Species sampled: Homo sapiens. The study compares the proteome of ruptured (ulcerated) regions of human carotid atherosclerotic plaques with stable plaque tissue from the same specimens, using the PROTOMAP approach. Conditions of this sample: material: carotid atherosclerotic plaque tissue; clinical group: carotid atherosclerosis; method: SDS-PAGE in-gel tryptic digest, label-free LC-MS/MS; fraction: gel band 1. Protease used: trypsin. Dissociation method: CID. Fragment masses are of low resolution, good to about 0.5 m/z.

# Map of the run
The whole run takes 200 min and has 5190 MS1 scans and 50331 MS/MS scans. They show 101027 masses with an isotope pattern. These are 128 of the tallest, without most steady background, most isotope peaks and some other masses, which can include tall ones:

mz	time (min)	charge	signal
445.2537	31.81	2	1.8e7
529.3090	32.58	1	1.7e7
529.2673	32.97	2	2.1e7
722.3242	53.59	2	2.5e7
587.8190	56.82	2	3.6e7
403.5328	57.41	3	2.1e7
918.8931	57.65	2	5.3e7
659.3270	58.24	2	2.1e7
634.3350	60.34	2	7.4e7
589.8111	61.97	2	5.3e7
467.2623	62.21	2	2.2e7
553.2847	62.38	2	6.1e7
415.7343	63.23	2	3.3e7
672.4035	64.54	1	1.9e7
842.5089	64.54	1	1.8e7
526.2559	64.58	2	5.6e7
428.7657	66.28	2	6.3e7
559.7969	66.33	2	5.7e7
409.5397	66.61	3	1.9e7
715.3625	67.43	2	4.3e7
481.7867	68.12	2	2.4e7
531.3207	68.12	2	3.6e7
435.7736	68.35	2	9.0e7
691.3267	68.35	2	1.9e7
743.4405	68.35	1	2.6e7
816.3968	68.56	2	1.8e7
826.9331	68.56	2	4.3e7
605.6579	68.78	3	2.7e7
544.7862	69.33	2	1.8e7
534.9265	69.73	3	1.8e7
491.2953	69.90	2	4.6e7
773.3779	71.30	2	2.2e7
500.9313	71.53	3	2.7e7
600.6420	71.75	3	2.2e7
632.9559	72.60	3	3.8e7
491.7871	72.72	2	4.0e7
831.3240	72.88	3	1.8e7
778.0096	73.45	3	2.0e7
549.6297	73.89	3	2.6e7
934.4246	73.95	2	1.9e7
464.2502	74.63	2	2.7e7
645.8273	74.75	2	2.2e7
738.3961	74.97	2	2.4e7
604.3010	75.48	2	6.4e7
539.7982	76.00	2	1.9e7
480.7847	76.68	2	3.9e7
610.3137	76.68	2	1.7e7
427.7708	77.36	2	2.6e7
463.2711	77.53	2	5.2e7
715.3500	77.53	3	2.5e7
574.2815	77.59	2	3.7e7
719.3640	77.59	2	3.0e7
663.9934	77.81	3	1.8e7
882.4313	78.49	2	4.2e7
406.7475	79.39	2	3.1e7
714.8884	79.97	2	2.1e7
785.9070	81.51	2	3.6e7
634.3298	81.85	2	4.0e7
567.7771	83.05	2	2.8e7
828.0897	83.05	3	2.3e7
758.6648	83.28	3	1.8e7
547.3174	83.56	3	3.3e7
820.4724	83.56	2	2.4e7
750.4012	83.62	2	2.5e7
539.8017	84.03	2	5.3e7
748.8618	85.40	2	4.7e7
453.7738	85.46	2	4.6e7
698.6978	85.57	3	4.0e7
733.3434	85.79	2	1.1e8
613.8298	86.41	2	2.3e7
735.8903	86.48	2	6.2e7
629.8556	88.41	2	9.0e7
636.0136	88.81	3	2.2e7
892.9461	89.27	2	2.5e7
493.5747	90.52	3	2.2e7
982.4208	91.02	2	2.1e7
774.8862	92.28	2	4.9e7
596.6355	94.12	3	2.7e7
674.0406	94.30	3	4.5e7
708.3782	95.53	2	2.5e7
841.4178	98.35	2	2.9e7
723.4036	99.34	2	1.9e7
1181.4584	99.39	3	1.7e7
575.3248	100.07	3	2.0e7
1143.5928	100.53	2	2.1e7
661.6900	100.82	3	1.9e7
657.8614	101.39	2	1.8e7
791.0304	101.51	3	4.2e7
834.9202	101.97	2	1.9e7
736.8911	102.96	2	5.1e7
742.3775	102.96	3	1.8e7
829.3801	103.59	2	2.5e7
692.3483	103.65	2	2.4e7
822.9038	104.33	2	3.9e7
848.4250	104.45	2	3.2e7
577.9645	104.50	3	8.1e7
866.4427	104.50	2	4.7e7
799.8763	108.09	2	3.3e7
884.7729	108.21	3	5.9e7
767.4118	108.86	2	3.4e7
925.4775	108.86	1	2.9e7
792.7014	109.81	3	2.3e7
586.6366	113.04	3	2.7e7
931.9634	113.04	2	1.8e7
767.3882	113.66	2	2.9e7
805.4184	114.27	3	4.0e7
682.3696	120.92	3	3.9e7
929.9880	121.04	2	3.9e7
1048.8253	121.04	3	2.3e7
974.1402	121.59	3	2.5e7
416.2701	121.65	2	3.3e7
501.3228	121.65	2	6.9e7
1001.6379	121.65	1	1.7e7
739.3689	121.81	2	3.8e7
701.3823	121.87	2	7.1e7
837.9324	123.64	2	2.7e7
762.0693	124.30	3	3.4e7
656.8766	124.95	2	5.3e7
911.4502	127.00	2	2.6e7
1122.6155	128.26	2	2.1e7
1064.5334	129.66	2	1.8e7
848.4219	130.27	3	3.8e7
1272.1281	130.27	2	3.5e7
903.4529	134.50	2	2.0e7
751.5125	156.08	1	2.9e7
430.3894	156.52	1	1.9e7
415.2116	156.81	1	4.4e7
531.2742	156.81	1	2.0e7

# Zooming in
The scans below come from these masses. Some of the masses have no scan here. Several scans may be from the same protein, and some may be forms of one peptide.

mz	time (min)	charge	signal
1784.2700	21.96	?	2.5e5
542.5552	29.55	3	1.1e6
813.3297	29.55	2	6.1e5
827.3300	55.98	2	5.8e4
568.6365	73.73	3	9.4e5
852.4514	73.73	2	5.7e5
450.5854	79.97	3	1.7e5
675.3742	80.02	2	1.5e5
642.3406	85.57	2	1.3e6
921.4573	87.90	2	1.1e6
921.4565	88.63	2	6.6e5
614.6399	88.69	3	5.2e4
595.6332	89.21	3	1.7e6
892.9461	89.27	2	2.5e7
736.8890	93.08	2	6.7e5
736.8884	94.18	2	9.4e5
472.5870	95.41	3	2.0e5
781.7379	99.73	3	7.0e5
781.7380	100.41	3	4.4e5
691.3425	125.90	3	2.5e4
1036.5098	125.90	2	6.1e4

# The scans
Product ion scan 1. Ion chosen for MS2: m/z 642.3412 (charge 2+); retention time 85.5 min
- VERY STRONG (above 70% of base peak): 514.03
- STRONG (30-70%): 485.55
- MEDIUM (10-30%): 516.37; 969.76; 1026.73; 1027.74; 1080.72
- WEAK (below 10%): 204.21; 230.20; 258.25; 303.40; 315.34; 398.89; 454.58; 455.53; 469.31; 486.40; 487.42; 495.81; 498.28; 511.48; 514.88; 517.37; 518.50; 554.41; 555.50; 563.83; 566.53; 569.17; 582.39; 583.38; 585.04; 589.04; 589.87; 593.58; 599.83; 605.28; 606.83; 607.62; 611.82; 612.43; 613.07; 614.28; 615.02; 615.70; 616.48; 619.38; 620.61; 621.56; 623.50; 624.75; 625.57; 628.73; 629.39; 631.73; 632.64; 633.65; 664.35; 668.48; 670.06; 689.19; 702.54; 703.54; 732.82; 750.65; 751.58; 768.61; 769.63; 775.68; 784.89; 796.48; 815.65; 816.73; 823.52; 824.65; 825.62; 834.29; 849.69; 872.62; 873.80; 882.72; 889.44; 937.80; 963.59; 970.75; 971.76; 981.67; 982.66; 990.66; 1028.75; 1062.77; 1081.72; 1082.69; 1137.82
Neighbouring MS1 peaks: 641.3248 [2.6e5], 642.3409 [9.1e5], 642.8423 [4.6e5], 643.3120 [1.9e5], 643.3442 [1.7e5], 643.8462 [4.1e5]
What it could be:
1) AWGPGLE(+57.02)GGVVGK (prob. 0.90)
Marked peaks:
- 204.21: y2
- 258.25: b2
- 303.40: y3
- 315.34: b3
- 485.55: y10^2
- 514.03: y11^2
- 516.37: y6
- 517.37: y6+i
- 582.39: b6
- 583.38: b6+i
- 633.65: parent-H2O^2
- 702.54: y7
- 703.54: y7+i
- 768.61: b7
- 769.63: b7+i
- 872.62: y9
- 882.72: b9
- 969.76: y10
- 970.75: y10+i
- 981.67: b10
- 982.66: b10+i
- 1026.73: y11
- 1027.74: y11+i
- 1080.72: b11
- 1081.72: b11+i

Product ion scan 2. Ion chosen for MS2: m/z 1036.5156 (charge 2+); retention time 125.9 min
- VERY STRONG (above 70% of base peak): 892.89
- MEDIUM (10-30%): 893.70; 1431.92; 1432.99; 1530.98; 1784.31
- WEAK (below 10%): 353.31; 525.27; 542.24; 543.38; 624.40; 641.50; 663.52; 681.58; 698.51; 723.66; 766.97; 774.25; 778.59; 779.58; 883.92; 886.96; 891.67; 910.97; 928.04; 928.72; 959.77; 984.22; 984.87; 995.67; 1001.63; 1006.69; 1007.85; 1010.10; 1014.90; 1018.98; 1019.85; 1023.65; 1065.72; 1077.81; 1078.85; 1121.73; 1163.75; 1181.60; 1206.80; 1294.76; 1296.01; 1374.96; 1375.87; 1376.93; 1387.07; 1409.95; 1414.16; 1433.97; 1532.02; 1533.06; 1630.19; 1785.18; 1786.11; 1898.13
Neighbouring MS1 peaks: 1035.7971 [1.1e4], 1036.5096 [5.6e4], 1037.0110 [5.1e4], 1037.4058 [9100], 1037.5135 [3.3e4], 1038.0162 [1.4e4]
What it could be:
1) (+57.02)-C(+57.02)APGVVGPAEADIDFDIIR (prob. 0.90)
Marked peaks:
- 624.40: b6-NH3
- 641.50: b6
- 663.52: y5
- 698.51: b7
- 778.59: y6
- 779.58: y6+i
- 891.67: y7
- 892.89: y17^2
- 928.04: y18^2
- 995.67: b10
- 1006.69: y8
- 1007.85: y8+i
- 1077.81: y9
- 1078.85: y9+i
- 1206.80: y10
- 1294.76: b13
- 1374.96: y12
- 1375.87: y12+i
- 1431.92: y13
- 1432.99: y13+i
- 1530.98: y14
- 1532.02: y14+i
- 1784.31: y17
- 1785.18: y17+i
- 1898.13: b18

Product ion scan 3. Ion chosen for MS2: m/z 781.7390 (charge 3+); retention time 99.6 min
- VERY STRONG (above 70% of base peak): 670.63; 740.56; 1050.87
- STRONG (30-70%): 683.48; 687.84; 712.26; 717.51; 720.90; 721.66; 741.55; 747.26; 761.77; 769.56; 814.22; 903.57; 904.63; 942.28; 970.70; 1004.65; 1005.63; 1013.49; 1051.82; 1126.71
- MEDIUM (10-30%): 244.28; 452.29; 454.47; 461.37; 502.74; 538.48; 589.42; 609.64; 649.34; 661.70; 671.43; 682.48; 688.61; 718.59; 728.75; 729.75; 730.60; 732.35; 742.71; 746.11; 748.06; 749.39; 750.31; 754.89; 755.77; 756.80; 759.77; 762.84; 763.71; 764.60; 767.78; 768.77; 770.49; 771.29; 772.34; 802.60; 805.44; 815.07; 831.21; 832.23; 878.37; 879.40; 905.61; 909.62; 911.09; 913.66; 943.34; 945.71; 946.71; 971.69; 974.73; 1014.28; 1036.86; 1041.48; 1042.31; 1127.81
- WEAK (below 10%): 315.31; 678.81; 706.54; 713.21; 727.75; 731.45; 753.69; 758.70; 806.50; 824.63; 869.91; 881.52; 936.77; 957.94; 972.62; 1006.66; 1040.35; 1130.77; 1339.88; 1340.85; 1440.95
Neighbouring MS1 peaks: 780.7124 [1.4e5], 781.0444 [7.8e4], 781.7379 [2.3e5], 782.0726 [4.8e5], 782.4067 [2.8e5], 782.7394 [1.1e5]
What it could be:
1) YTPVQQGPVGVNVTYGGD(+57.02)PIPK (prob. 0.70)
2) other (prob. 0.30)
Marked peaks:
- 244.28: y2
- 454.47: y4
- 461.37: b4
- 589.42: b5
- 609.64: y11^2
- 670.63: b13^2
- 683.48: y6
- 687.84: y13^2
- 712.26: b14-H2O^2
- 717.51: b6
- 718.59: b6+i
- 720.90: b14^2
- 740.56: y7
- 741.55: y7+i
- 802.60: b15^2
- 814.22: y16^2
- 831.21: b16^2
- 878.37: y17^2
- 903.57: y8
- 904.63: y8+i
- 936.77: b18-H2O^2
- 942.28: y18^2
- 945.71: b18^2
- 970.70: b9
- 971.69: b9+i
- 1004.65: y9
- 1005.63: y9+i
- 1040.35: y20^2
- 1050.87: b20^2
- 1126.71: b11
- 1127.81: b11+i
- 1339.88: b13
- 1340.85: b13+i
- 1440.95: b14

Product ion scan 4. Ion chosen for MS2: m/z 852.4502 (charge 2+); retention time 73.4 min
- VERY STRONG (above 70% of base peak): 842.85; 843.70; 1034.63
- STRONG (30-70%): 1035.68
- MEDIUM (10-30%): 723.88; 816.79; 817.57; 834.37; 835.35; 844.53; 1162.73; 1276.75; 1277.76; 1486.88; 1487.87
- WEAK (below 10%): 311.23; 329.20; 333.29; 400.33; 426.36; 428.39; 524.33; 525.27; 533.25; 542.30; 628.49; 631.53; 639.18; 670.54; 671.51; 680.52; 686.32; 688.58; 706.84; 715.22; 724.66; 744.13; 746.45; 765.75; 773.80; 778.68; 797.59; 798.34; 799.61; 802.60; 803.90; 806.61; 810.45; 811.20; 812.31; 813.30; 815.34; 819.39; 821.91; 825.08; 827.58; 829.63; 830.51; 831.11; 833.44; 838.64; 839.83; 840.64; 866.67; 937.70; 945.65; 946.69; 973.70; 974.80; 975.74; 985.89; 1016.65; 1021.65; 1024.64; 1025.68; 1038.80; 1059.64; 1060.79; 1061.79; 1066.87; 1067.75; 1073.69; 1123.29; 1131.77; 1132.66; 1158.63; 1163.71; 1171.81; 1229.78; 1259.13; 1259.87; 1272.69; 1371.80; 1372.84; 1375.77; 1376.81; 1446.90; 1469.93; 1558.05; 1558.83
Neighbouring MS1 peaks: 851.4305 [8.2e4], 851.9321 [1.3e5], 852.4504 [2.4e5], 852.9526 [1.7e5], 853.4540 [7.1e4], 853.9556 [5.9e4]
What it could be:
1) TGVAVNKPAE(+57.02)FTVDAK (prob. 0.90)
Marked peaks:
- 311.23: b4-H2O
- 329.20: b4
- 333.29: y3
- 400.33: a5
- 428.39: b5
- 524.33: b6-H2O
- 525.27: b6-NH3
- 542.30: b6
- 670.54: b7
- 671.51: b7+i
- 680.52: y6
- 723.88: y13^2
- 838.64: b9
- 866.67: y7
- 1016.65: y9-H2O
- 1024.64: b10
- 1025.68: b10+i
- 1034.63: y9
- 1035.68: y9+i
- 1162.73: y10
- 1163.71: y10+i
- 1171.81: b11
- 1272.69: b12
- 1276.75: y11
- 1277.76: y11+i
- 1371.80: b13
- 1375.77: y12
- 1446.90: y13
- 1486.88: b14
- 1487.87: b14+i

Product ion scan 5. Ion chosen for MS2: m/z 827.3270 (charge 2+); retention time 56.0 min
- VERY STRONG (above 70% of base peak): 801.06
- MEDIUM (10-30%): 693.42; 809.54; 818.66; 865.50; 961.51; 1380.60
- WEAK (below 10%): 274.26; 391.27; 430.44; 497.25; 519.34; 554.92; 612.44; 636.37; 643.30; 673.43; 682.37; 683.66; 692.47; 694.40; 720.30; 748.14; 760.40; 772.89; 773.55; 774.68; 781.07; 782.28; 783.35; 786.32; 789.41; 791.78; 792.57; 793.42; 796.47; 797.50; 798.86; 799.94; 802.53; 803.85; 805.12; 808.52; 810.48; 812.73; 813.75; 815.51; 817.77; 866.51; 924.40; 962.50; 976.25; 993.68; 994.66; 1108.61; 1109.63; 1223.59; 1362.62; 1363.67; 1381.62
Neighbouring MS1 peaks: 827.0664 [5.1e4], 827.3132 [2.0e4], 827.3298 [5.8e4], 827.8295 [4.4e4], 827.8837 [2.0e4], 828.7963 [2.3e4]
What it could be:
1) (+27.99)-IEC(+57.02)DDKGDGSC(+57.02)DVR (prob. 0.85)
2) other (prob. 0.15)
Marked peaks:
- 274.26: y2
- 497.25: y9^2
- 554.92: y10^2
- 636.37: y5
- 692.47: y12^2
- 693.42: y6
- 694.40: y6+i
- 789.41: b6
- 808.52: y7
- 818.66: parent-H2O^2
- 865.50: y8
- 866.51: y8+i
- 961.51: b8
- 962.50: b8+i
- 993.68: y9
- 994.66: y9+i
- 1223.59: y11
- 1362.62: b12-H2O
- 1363.67: b12-H2O+i
- 1380.60: b12
- 1381.62: b12+i

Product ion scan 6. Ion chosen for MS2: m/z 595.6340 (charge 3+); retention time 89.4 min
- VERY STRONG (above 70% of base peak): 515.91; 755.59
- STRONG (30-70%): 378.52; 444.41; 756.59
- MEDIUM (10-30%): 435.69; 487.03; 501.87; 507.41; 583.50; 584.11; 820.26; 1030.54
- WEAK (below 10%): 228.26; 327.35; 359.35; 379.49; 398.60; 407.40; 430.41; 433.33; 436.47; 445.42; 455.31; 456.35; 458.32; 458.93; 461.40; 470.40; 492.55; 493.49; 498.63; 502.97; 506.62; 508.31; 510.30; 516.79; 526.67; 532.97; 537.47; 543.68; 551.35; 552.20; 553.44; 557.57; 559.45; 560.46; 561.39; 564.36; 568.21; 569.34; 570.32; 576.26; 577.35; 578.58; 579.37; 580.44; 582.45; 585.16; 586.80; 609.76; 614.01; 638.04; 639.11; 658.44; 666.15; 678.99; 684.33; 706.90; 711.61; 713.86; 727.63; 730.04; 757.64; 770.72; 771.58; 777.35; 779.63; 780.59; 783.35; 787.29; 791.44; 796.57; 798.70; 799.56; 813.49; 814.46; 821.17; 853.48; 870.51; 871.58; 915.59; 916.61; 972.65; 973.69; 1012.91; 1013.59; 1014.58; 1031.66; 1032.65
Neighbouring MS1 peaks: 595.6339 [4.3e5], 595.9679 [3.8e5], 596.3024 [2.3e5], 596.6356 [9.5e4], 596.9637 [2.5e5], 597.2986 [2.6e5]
What it could be:
1) VQVQDNEGC(+57.02)PVEALVK (prob. 0.99)
Marked peaks:
- 327.35: b3
- 359.35: y3
- 378.52: y7^2
- 407.40: b7^2
- 430.41: y4
- 435.69: b8^2
- 455.31: b4
- 456.35: b4+i
- 458.32: y8^2
- 487.03: y9^2
- 515.91: b9^2
- 551.35: y10^2
- 559.45: y5
- 570.32: b5
- 658.44: y6
- 684.33: b6
- 755.59: y7
- 756.59: y7+i
- 770.72: b14^2 or y14-H2O^2
- 813.49: b7
- 814.46: b7+i
- 820.26: b15^2
- 870.51: b8
- 871.58: b8+i
- 915.59: y8
- 916.61: y8+i
- 972.65: y9
- 973.69: y9+i
- 1030.54: b9
- 1031.66: b9+i

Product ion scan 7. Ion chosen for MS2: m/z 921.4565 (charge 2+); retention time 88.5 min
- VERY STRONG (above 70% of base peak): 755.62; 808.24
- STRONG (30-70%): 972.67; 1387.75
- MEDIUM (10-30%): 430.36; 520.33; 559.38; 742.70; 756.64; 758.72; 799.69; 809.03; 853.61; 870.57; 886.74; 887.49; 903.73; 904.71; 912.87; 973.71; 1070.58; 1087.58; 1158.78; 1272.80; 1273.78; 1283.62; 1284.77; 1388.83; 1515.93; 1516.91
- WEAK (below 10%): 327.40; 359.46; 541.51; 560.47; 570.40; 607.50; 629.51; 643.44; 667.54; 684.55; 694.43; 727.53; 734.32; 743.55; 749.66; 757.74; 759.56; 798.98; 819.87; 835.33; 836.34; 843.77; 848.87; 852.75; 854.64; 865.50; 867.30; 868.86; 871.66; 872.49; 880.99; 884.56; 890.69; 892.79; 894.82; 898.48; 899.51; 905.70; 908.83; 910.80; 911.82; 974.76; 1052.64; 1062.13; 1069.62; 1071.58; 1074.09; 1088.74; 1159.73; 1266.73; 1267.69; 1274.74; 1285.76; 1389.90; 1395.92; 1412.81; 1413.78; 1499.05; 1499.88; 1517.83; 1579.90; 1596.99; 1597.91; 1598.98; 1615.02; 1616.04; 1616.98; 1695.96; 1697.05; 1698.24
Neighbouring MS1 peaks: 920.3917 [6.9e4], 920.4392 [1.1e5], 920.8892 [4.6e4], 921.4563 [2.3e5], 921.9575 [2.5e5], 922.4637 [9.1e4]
Against scan 6, this peptide measures about 57.02 Da heavier. Recurring here: scan 6's b3, b5, b6, y3, y4, y5, y7 and y9. Shifted by that mass: scan 6's b7 to 870.57, b9 to 1087.58.
What it could be:
1) VQVQDNE(+57.02)GC(+57.02)PVEALVK (prob. 0.90)
Marked peaks:
- 327.40: b3
- 359.46: y3
- 430.36: y4
- 541.51: y5-H2O
- 559.38: y5
- 560.47: y5+i
- 570.40: b5
- 667.54: b6-NH3
- 684.55: b6
- 694.43: y12^2
- 755.62: y7
- 756.64: y7+i
- 758.72: y13^2
- 798.98: y14-H2O^2
- 808.24: y14^2
- 853.61: b7-NH3
- 854.64: b7-NH3+i
- 870.57: b7
- 871.66: b7+i
- 912.87: parent-H2O^2
- 972.67: y9
- 973.71: y9+i
- 1069.62: b9-H2O
- 1070.58: b9-NH3
- 1071.58: b9-NH3+i
- 1087.58: b9
- 1088.74: b9+i
- 1158.78: y10
- 1159.73: y10+i
- 1266.73: b11-NH3
- 1267.69: b11-NH3+i
- 1272.80: y11
- 1273.78: y11+i
- 1283.62: b11
- 1284.77: b11+i
- 1387.75: y12
- 1388.83: y12+i
- 1412.81: b12
- 1413.78: b12+i
- 1515.93: y13
- 1516.91: y13+i
- 1579.90: b14-NH3
- 1615.02: y14
- 1616.04: y14+i
- 1695.96: b15
- 1697.05: b15+i

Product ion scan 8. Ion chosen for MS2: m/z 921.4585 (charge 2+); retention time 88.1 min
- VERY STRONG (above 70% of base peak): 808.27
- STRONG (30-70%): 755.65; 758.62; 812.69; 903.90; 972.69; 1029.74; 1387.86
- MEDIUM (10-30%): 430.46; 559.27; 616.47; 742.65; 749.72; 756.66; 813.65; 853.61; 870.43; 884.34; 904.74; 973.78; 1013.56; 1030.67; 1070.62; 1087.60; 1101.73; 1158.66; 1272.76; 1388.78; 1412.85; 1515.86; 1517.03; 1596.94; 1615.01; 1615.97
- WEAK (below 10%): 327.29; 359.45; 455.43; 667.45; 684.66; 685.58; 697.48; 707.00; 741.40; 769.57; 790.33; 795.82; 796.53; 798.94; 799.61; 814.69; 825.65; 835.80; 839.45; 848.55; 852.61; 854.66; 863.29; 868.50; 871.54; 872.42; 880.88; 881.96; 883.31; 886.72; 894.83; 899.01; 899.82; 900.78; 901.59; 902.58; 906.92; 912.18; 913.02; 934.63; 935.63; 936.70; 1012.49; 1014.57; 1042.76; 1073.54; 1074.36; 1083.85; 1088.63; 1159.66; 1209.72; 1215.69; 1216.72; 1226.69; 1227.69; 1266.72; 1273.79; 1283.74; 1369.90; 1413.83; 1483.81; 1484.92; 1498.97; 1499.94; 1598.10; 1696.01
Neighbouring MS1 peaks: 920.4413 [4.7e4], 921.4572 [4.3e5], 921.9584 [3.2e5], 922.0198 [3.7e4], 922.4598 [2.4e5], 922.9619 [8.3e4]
The same precursor as scan 7 and at about the same time. A modification may sit on another residue here, which would move the fragments between the two sites. Shared peaks include scan 7's y4, y10, y11, y12, y13, y13^2, y14 and y14^2.
What it could be:
1) VQVQDNEGC(+57.02)PVE(+57.02)ALVK (prob. 0.70)
2) other (prob. 0.30)
Marked peaks:
- 327.29: b3
- 359.45: y3
- 430.46: y4
- 455.43: b4
- 616.47: y5
- 667.45: b6-NH3
- 684.66: b6
- 749.72: y13-H2O^2
- 758.62: y13^2
- 796.53: b7-NH3
- 808.27: y14^2
- 812.69: y7
- 852.61: b8-H2O
- 853.61: b8-NH3
- 854.66: b8-NH3+i
- 870.43: b8
- 871.54: b8+i
- 972.69: y8
- 973.78: y8+i
- 1012.49: b9-H2O
- 1013.56: b9-NH3
- 1014.57: b9-NH3+i
- 1029.74: y9
- 1158.66: y10
- 1159.66: y10+i
- 1209.72: b11-NH3
- 1226.69: b11
- 1227.69: b11+i
- 1272.76: y11
- 1273.79: y11+i
- 1369.90: y12-H2O
- 1387.86: y12
- 1388.78: y12+i
- 1412.85: b12
- 1413.83: b12+i
- 1483.81: b13
- 1484.92: b13+i
- 1515.86: y13
- 1517.03: y13+i
- 1596.94: b14
- 1598.10: b14+i
- 1615.01: y14
- 1615.97: y14+i
- 1696.01: b15

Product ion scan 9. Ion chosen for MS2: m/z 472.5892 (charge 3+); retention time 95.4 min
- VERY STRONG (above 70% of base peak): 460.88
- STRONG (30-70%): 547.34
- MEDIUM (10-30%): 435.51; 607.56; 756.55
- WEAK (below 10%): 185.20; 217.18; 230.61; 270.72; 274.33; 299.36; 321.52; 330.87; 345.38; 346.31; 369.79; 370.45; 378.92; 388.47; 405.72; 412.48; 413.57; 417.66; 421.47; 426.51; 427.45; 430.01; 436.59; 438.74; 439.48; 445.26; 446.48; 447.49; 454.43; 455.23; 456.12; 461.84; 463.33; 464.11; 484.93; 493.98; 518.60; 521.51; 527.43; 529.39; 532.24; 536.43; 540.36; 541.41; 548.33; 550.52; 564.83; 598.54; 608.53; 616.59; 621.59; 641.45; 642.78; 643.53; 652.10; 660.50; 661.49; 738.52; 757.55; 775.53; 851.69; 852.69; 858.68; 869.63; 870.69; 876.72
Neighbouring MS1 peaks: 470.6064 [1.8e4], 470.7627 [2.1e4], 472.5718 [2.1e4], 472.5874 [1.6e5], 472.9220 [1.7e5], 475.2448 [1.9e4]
What it could be:
1) IANLQTDLSDGLR (prob. 0.99)
Marked peaks:
- 330.87: y6^2
- 345.38: y3
- 378.92: b7^2
- 412.48: b4
- 413.57: b4+i
- 435.51: b8^2
- 536.43: b10^2
- 540.36: b5
- 541.41: b5+i
- 547.34: y5
- 548.33: y5+i
- 607.56: y11-H2O^2
- 616.59: y11^2
- 652.10: y12^2
- 660.50: y6
- 661.49: y6+i
- 756.55: b7
- 869.63: b8
- 870.69: b8+i

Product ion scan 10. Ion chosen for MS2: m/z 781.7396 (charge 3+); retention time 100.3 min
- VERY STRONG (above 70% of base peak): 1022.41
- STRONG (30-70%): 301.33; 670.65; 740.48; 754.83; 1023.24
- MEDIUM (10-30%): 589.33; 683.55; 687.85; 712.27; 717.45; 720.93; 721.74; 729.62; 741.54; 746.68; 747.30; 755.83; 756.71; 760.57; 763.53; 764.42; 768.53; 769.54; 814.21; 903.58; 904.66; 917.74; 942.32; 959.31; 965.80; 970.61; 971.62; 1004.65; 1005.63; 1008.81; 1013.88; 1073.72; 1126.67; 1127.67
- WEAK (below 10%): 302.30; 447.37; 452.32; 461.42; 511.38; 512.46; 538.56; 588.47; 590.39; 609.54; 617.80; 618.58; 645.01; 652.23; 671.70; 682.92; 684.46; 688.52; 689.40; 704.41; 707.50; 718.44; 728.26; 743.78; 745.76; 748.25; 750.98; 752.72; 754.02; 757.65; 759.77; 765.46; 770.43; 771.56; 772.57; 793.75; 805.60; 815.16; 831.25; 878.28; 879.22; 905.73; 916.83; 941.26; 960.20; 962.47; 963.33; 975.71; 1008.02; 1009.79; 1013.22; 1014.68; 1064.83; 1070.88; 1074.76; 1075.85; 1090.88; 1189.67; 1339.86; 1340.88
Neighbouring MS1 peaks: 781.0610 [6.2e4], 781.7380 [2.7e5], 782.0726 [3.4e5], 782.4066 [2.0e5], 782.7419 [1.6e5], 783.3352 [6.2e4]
What it could be: not identified

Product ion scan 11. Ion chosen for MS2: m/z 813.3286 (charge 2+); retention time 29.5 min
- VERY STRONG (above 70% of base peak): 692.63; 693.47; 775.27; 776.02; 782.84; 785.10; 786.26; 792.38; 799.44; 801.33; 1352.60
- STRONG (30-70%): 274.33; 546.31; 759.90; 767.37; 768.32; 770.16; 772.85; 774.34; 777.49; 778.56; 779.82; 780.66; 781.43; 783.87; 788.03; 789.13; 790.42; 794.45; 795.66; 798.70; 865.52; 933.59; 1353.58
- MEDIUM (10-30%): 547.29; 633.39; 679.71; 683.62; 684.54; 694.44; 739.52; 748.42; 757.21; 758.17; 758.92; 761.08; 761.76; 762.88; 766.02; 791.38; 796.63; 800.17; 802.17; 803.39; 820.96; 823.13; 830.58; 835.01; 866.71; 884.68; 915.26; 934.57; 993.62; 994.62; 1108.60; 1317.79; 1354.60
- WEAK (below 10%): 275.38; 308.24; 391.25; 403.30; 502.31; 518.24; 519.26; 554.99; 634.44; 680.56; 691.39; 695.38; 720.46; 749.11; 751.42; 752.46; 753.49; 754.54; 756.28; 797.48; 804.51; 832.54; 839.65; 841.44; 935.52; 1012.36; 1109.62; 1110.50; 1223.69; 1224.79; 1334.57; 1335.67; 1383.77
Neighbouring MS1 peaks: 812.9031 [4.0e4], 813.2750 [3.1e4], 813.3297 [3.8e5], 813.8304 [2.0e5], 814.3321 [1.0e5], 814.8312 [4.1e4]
Compared with scan 5, this peptide measures about 28.00 Da lighter. Recurring here: scan 5's y2, y8, y9, y10^2, y11 and y12^2. Moved by the same mass: that scan's b8 to 933.59, b12 to 1352.60.
What it could be:
1) IEC(+57.02)DDKGDGSC(+57.02)DVR (prob. 0.99)
Marked peaks:
- 274.33: y2
- 403.30: b3
- 518.24: b4
- 554.99: y10^2
- 633.39: b5
- 634.44: b5+i
- 692.63: y12^2
- 757.21: y13^2
- 865.52: y8
- 866.71: y8+i
- 933.59: b8
- 934.57: b8+i
- 993.62: y9
- 994.62: y9+i
- 1108.60: y10
- 1109.62: y10+i
- 1223.69: y11
- 1224.79: y11+i
- 1334.57: b12-H2O
- 1335.67: b12-NH3
- 1352.60: b12
- 1353.58: b12+i
- 1383.77: y12

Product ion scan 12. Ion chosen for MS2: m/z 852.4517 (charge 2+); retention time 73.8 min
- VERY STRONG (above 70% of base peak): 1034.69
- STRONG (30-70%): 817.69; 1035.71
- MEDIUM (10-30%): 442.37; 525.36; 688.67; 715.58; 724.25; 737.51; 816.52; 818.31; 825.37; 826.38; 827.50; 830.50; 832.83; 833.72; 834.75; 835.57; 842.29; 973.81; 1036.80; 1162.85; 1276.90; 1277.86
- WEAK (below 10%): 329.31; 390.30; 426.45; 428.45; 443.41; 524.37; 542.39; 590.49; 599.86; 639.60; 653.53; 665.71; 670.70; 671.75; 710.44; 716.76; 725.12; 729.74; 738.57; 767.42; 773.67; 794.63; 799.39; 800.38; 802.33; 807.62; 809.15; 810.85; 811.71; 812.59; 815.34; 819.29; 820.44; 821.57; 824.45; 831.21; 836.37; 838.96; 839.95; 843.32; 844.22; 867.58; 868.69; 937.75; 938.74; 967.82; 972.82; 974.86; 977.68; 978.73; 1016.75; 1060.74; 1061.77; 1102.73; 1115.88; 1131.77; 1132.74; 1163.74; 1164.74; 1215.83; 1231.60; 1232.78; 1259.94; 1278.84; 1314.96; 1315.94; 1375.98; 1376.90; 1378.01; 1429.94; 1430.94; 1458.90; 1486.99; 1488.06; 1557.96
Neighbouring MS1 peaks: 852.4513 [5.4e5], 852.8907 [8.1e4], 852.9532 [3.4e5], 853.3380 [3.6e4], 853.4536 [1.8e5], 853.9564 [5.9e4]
The same precursor as scan 4 and at about the same time. A modification may sit on another residue here, which would move the fragments between the two sites. Recurring here: scan 4's b6, b7, b14, y9, y10, y11, y12 and y13^2.
What it could be:
1) TGVAVNKPAEFTVD(+57.02)AK (prob. 0.85)
2) other (prob. 0.15)
Marked peaks:
- 329.31: b4
- 390.30: y3
- 428.45: b5
- 524.37: b6-H2O
- 525.36: b6-NH3
- 542.39: b6
- 590.49: y5
- 653.53: b7-NH3
- 670.70: b7
- 671.75: b7+i
- 688.67: y12^2
- 724.25: y13^2
- 737.51: y6
- 738.57: y6+i
- 820.44: b9-H2O
- 937.75: y8
- 938.74: y8+i
- 967.82: b10
- 1016.75: y9-H2O
- 1034.69: y9
- 1035.71: y9+i
- 1162.85: y10
- 1163.74: y10+i
- 1215.83: b12
- 1276.90: y11
- 1277.86: y11+i
- 1314.96: b13
- 1315.94: b13+i
- 1375.98: y12
- 1376.90: y12+i
- 1429.94: y13-NH3
- 1430.94: y13-NH3+i
- 1486.99: b14
- 1488.06: b14+i
- 1557.96: b15

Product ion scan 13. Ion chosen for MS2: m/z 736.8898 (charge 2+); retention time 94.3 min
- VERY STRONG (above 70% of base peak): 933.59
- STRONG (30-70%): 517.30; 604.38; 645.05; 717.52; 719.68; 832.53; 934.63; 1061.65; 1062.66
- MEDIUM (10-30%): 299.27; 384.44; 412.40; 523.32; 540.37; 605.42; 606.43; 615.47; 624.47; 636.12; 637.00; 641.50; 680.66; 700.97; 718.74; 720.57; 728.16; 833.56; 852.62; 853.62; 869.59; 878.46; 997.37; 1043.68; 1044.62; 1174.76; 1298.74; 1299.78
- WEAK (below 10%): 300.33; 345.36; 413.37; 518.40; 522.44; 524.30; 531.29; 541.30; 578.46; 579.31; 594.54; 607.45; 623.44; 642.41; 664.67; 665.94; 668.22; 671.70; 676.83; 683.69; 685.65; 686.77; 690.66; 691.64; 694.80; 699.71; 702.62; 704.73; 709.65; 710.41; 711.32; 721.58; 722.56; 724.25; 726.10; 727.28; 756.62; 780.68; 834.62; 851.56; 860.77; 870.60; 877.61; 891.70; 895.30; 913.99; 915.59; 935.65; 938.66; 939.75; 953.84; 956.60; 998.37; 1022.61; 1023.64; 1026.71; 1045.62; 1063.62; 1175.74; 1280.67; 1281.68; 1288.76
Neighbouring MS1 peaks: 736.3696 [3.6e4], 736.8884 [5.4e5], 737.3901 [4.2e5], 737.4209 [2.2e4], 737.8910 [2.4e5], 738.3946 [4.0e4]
Relative to scan 9, the neutral mass is about 57.02 Da heavier. Shared peaks include that scan's b4, b5, b7, b8 and y3. Shifted by that mass, divided by the ion's charge: that scan's y5 to 604.38, y6 to 717.52, y11^2 to 645.05, y12^2 to 680.66.
What it could be:
1) IANLQTDLSD(+57.02)GLR (prob. 0.75)
2) other (prob. 0.25)
Marked peaks:
- 299.27: b3
- 345.36: y3
- 384.44: a4
- 412.40: b4
- 413.37: b4+i
- 517.30: y4
- 518.40: y4+i
- 522.44: b5-H2O
- 523.32: b5-NH3
- 524.30: b5-NH3+i
- 540.37: b5
- 541.30: b5+i
- 604.38: y5
- 605.42: y5+i
- 623.44: b6-H2O
- 624.47: b6-NH3
- 641.50: b6
- 642.41: b6+i
- 645.05: y11^2
- 680.66: y12^2
- 717.52: y6
- 728.16: parent-H2O^2
- 756.62: b7
- 832.53: y7
- 833.56: y7+i
- 851.56: b8-H2O
- 852.62: b8-NH3
- 853.62: b8-NH3+i
- 869.59: b8
- 870.60: b8+i
- 915.59: y8-H2O
- 933.59: y8
- 934.63: y8+i
- 938.66: b9-H2O
- 956.60: b9
- 1061.65: y9
- 1062.66: y9+i
- 1174.76: y10
- 1175.74: y10+i
- 1280.67: b12-H2O
- 1281.68: b12-NH3
- 1288.76: y11
- 1298.74: b12
- 1299.78: b12+i

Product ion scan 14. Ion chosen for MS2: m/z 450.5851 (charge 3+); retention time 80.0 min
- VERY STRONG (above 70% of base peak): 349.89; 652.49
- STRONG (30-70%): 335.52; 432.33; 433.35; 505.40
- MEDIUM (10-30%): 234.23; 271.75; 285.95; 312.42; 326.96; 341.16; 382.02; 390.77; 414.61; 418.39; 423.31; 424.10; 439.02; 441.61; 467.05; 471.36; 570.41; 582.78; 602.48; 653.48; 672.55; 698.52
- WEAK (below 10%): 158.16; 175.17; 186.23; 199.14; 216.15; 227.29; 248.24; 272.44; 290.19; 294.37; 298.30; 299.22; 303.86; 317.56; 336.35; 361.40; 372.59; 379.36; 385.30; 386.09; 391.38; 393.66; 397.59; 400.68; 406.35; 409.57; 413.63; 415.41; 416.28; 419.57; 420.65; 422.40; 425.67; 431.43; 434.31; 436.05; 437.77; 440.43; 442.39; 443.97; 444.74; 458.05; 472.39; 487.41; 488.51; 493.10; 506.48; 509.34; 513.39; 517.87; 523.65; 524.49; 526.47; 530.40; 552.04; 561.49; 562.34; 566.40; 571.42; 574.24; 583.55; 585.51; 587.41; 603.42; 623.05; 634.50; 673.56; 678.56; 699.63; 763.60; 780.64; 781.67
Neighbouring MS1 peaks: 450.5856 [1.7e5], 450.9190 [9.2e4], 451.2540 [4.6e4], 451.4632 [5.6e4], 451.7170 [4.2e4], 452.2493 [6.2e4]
What it could be:
1) GKLD(+57.02)VQFSGLTK (prob. 0.90)
Marked peaks:
- 186.23: b2
- 248.24: y2
- 285.95: b5^2
- 326.96: y6^2
- 349.89: b6^2
- 361.40: y3
- 390.77: y7^2
- 418.39: y4
- 419.57: y4+i
- 423.31: b7^2
- 440.43: y8^2
- 467.05: b8^2
- 471.36: b4
- 472.39: b4+i
- 505.40: y5
- 506.48: y5+i
- 570.41: b5
- 571.42: b5+i
- 582.78: y10^2
- 602.48: b11^2
- 652.49: y6
- 653.48: y6+i
- 698.52: b6
- 699.63: b6+i
- 780.64: y7
- 781.67: y7+i

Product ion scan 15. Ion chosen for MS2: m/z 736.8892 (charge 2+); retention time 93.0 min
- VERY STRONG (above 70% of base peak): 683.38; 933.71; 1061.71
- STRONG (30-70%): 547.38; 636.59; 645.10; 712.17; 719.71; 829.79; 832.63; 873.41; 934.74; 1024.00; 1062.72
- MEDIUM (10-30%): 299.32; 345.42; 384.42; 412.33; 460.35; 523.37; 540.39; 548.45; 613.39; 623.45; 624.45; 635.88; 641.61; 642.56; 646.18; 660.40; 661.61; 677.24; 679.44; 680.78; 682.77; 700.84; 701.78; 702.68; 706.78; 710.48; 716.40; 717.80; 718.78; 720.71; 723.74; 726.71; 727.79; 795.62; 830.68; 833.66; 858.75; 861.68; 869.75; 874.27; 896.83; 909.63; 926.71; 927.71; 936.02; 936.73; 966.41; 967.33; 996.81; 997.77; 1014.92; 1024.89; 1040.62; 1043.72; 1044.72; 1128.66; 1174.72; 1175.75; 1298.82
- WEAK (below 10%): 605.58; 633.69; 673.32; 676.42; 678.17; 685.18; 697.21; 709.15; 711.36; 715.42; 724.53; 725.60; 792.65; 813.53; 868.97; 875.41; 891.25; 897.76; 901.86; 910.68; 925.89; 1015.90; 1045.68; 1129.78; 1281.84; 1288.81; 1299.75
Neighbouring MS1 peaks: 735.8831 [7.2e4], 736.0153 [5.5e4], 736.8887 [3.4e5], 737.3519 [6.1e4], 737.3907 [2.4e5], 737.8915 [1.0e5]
Relative to scan 9, the neutral mass is about 57.02 Da heavier. Shared peaks include scan 9's b4, b5, y3, y5 and y6. Moved by the same mass, divided by the ion's charge: that scan's b7 to 813.53, b8 to 926.71, y11^2 to 645.10.
What it could be:
1) IANLQTD(+57.02)LSDGLR (prob. 0.90)
Marked peaks:
- 299.32: b3
- 345.42: y3
- 384.42: a4
- 412.33: b4
- 460.35: y4
- 523.37: b5-NH3
- 540.39: b5
- 547.38: y5
- 548.45: y5+i
- 623.45: b6-H2O
- 641.61: b6
- 642.56: b6+i
- 645.10: y11^2
- 660.40: y6
- 795.62: b7-H2O
- 813.53: b7
- 832.63: y7
- 833.66: y7+i
- 909.63: b8-NH3
- 910.68: b8-NH3+i
- 926.71: b8
- 933.71: y8
- 934.74: y8+i
- 1061.71: y9
- 1062.72: y9+i
- 1128.66: b10
- 1129.78: b10+i
- 1174.72: y10
- 1175.75: y10+i
- 1281.84: b12-NH3
- 1288.81: y11
- 1298.82: b12
- 1299.75: b12+i

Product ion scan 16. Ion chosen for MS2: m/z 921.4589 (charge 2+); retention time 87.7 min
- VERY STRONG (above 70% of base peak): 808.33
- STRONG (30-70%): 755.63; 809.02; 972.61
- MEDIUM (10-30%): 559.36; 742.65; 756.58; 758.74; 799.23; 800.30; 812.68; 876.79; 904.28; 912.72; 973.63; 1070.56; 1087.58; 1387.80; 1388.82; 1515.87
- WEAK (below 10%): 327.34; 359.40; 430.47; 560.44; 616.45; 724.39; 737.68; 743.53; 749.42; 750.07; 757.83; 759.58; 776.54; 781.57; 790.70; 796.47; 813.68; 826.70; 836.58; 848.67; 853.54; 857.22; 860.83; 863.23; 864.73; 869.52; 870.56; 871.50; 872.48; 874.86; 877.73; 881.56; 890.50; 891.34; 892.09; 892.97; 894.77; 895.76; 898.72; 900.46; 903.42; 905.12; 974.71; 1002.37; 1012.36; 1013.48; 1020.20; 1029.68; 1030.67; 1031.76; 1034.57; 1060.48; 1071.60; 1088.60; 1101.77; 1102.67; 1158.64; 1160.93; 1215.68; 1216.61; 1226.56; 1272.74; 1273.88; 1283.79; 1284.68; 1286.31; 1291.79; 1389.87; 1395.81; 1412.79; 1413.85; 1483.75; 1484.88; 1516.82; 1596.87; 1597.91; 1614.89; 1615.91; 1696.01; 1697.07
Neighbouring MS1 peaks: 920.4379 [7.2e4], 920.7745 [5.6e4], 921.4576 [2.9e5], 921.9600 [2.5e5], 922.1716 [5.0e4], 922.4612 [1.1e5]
The same precursor as scan 7. A modification may sit on another residue here, which would move the fragments between the two sites. The peaks in common include scan 7's y5, y7, y9, y12, y13, y13^2, y14 and y14^2.
What it could be:
1) VQVQD(+57.02)NEGC(+57.02)PVEALVK (prob. 0.50)
2) VQVQDNEGC(+57.02)PVE(+57.02)ALVK (prob. 0.15)
3) VQVQDNE(+57.02)GC(+57.02)PVEALVK (prob. 0.10)
4) other (prob. 0.25)
The peaks do not settle the modification site.
Marked peaks (best match):
- 327.34: b3
- 359.40: y3
- 430.47: y4
- 559.36: y5
- 560.44: y5+i
- 724.39: b6-NH3
- 737.68: y7-H2O
- 755.63: y7
- 756.58: y7+i
- 758.74: y13^2
- 799.23: y14-H2O^2
- 808.33: y14^2
- 853.54: b7-NH3
- 870.56: b7
- 871.50: b7+i
- 912.72: parent-H2O^2
- 972.61: y9
- 973.63: y9+i
- 1070.56: b9-NH3
- 1071.60: b9-NH3+i
- 1087.58: b9
- 1088.60: b9+i
- 1101.77: y10
- 1102.67: y10+i
- 1215.68: y11
- 1216.61: y11+i
- 1283.79: b11
- 1284.68: b11+i
- 1387.80: y12
- 1388.82: y12+i
- 1395.81: b12-NH3
- 1412.79: b12
- 1413.85: b12+i
- 1483.75: b13
- 1484.88: b13+i
- 1515.87: y13
- 1516.82: y13+i
- 1614.89: y14
- 1696.01: b15
- 1697.07: b15+i

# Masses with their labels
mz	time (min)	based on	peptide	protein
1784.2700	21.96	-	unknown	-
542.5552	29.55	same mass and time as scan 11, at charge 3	IEC(+57.02)DDKGDGSC(+57.02)DVR	FLNA (or a close relative)
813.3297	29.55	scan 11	IEC(+57.02)DDKGDGSC(+57.02)DVR	FLNA (or a close relative)
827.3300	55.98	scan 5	(+27.99)-IEC(+57.02)DDKGDGSC(+57.02)DVR	FLNA (or a close relative)
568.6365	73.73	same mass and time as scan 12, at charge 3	TGVAVNKPAEFTVD(+57.02)AK	FLNA
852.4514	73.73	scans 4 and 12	TGVAVNKPAE(+57.02)FTVDAK	FLNA
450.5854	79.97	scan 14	GKLD(+57.02)VQFSGLTK	FLNA
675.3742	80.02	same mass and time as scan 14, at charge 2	GKLD(+57.02)VQFSGLTK	FLNA
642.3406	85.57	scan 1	AWGPGLE(+57.02)GGVVGK	FLNA
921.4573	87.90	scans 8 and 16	VQVQDNEGC(+57.02)PVE(+57.02)ALVK (uncertain)	FLNA, if the peptide is right
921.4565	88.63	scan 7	VQVQDNE(+57.02)GC(+57.02)PVEALVK	FLNA
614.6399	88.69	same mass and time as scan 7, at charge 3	VQVQDNE(+57.02)GC(+57.02)PVEALVK	FLNA
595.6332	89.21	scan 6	VQVQDNEGC(+57.02)PVEALVK	FLNA
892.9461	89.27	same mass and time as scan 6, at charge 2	VQVQDNEGC(+57.02)PVEALVK	FLNA
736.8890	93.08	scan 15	IANLQTD(+57.02)LSDGLR	FLNA
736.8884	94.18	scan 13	IANLQTDLSD(+57.02)GLR (uncertain)	FLNA, if the peptide is right
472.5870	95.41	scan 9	IANLQTDLSDGLR	FLNA
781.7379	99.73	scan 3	YTPVQQGPVGVNVTYGGD(+57.02)PIPK (uncertain)	FLNA, if the peptide is right
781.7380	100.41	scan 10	unknown	-
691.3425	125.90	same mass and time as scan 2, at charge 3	(+57.02)-C(+57.02)APGVVGPAEADIDFDIIR	FLNA
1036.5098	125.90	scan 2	(+57.02)-C(+57.02)APGVVGPAEADIDFDIIR	FLNA

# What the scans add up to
- Scans 1, 2, 4, 5, 6, 7, 9, 11, 12, 14 and 15: 7 peptides of Filamin-A (FLNA, P21333). These scans cover residues 64-76, 581-593, 621-634, 685-700, 709-724, 810-828 and 905-916 of its 2647 residues. 1 of the peptides could also come from a close relative. Scans 3, 8, 13 and 16 may belong here too.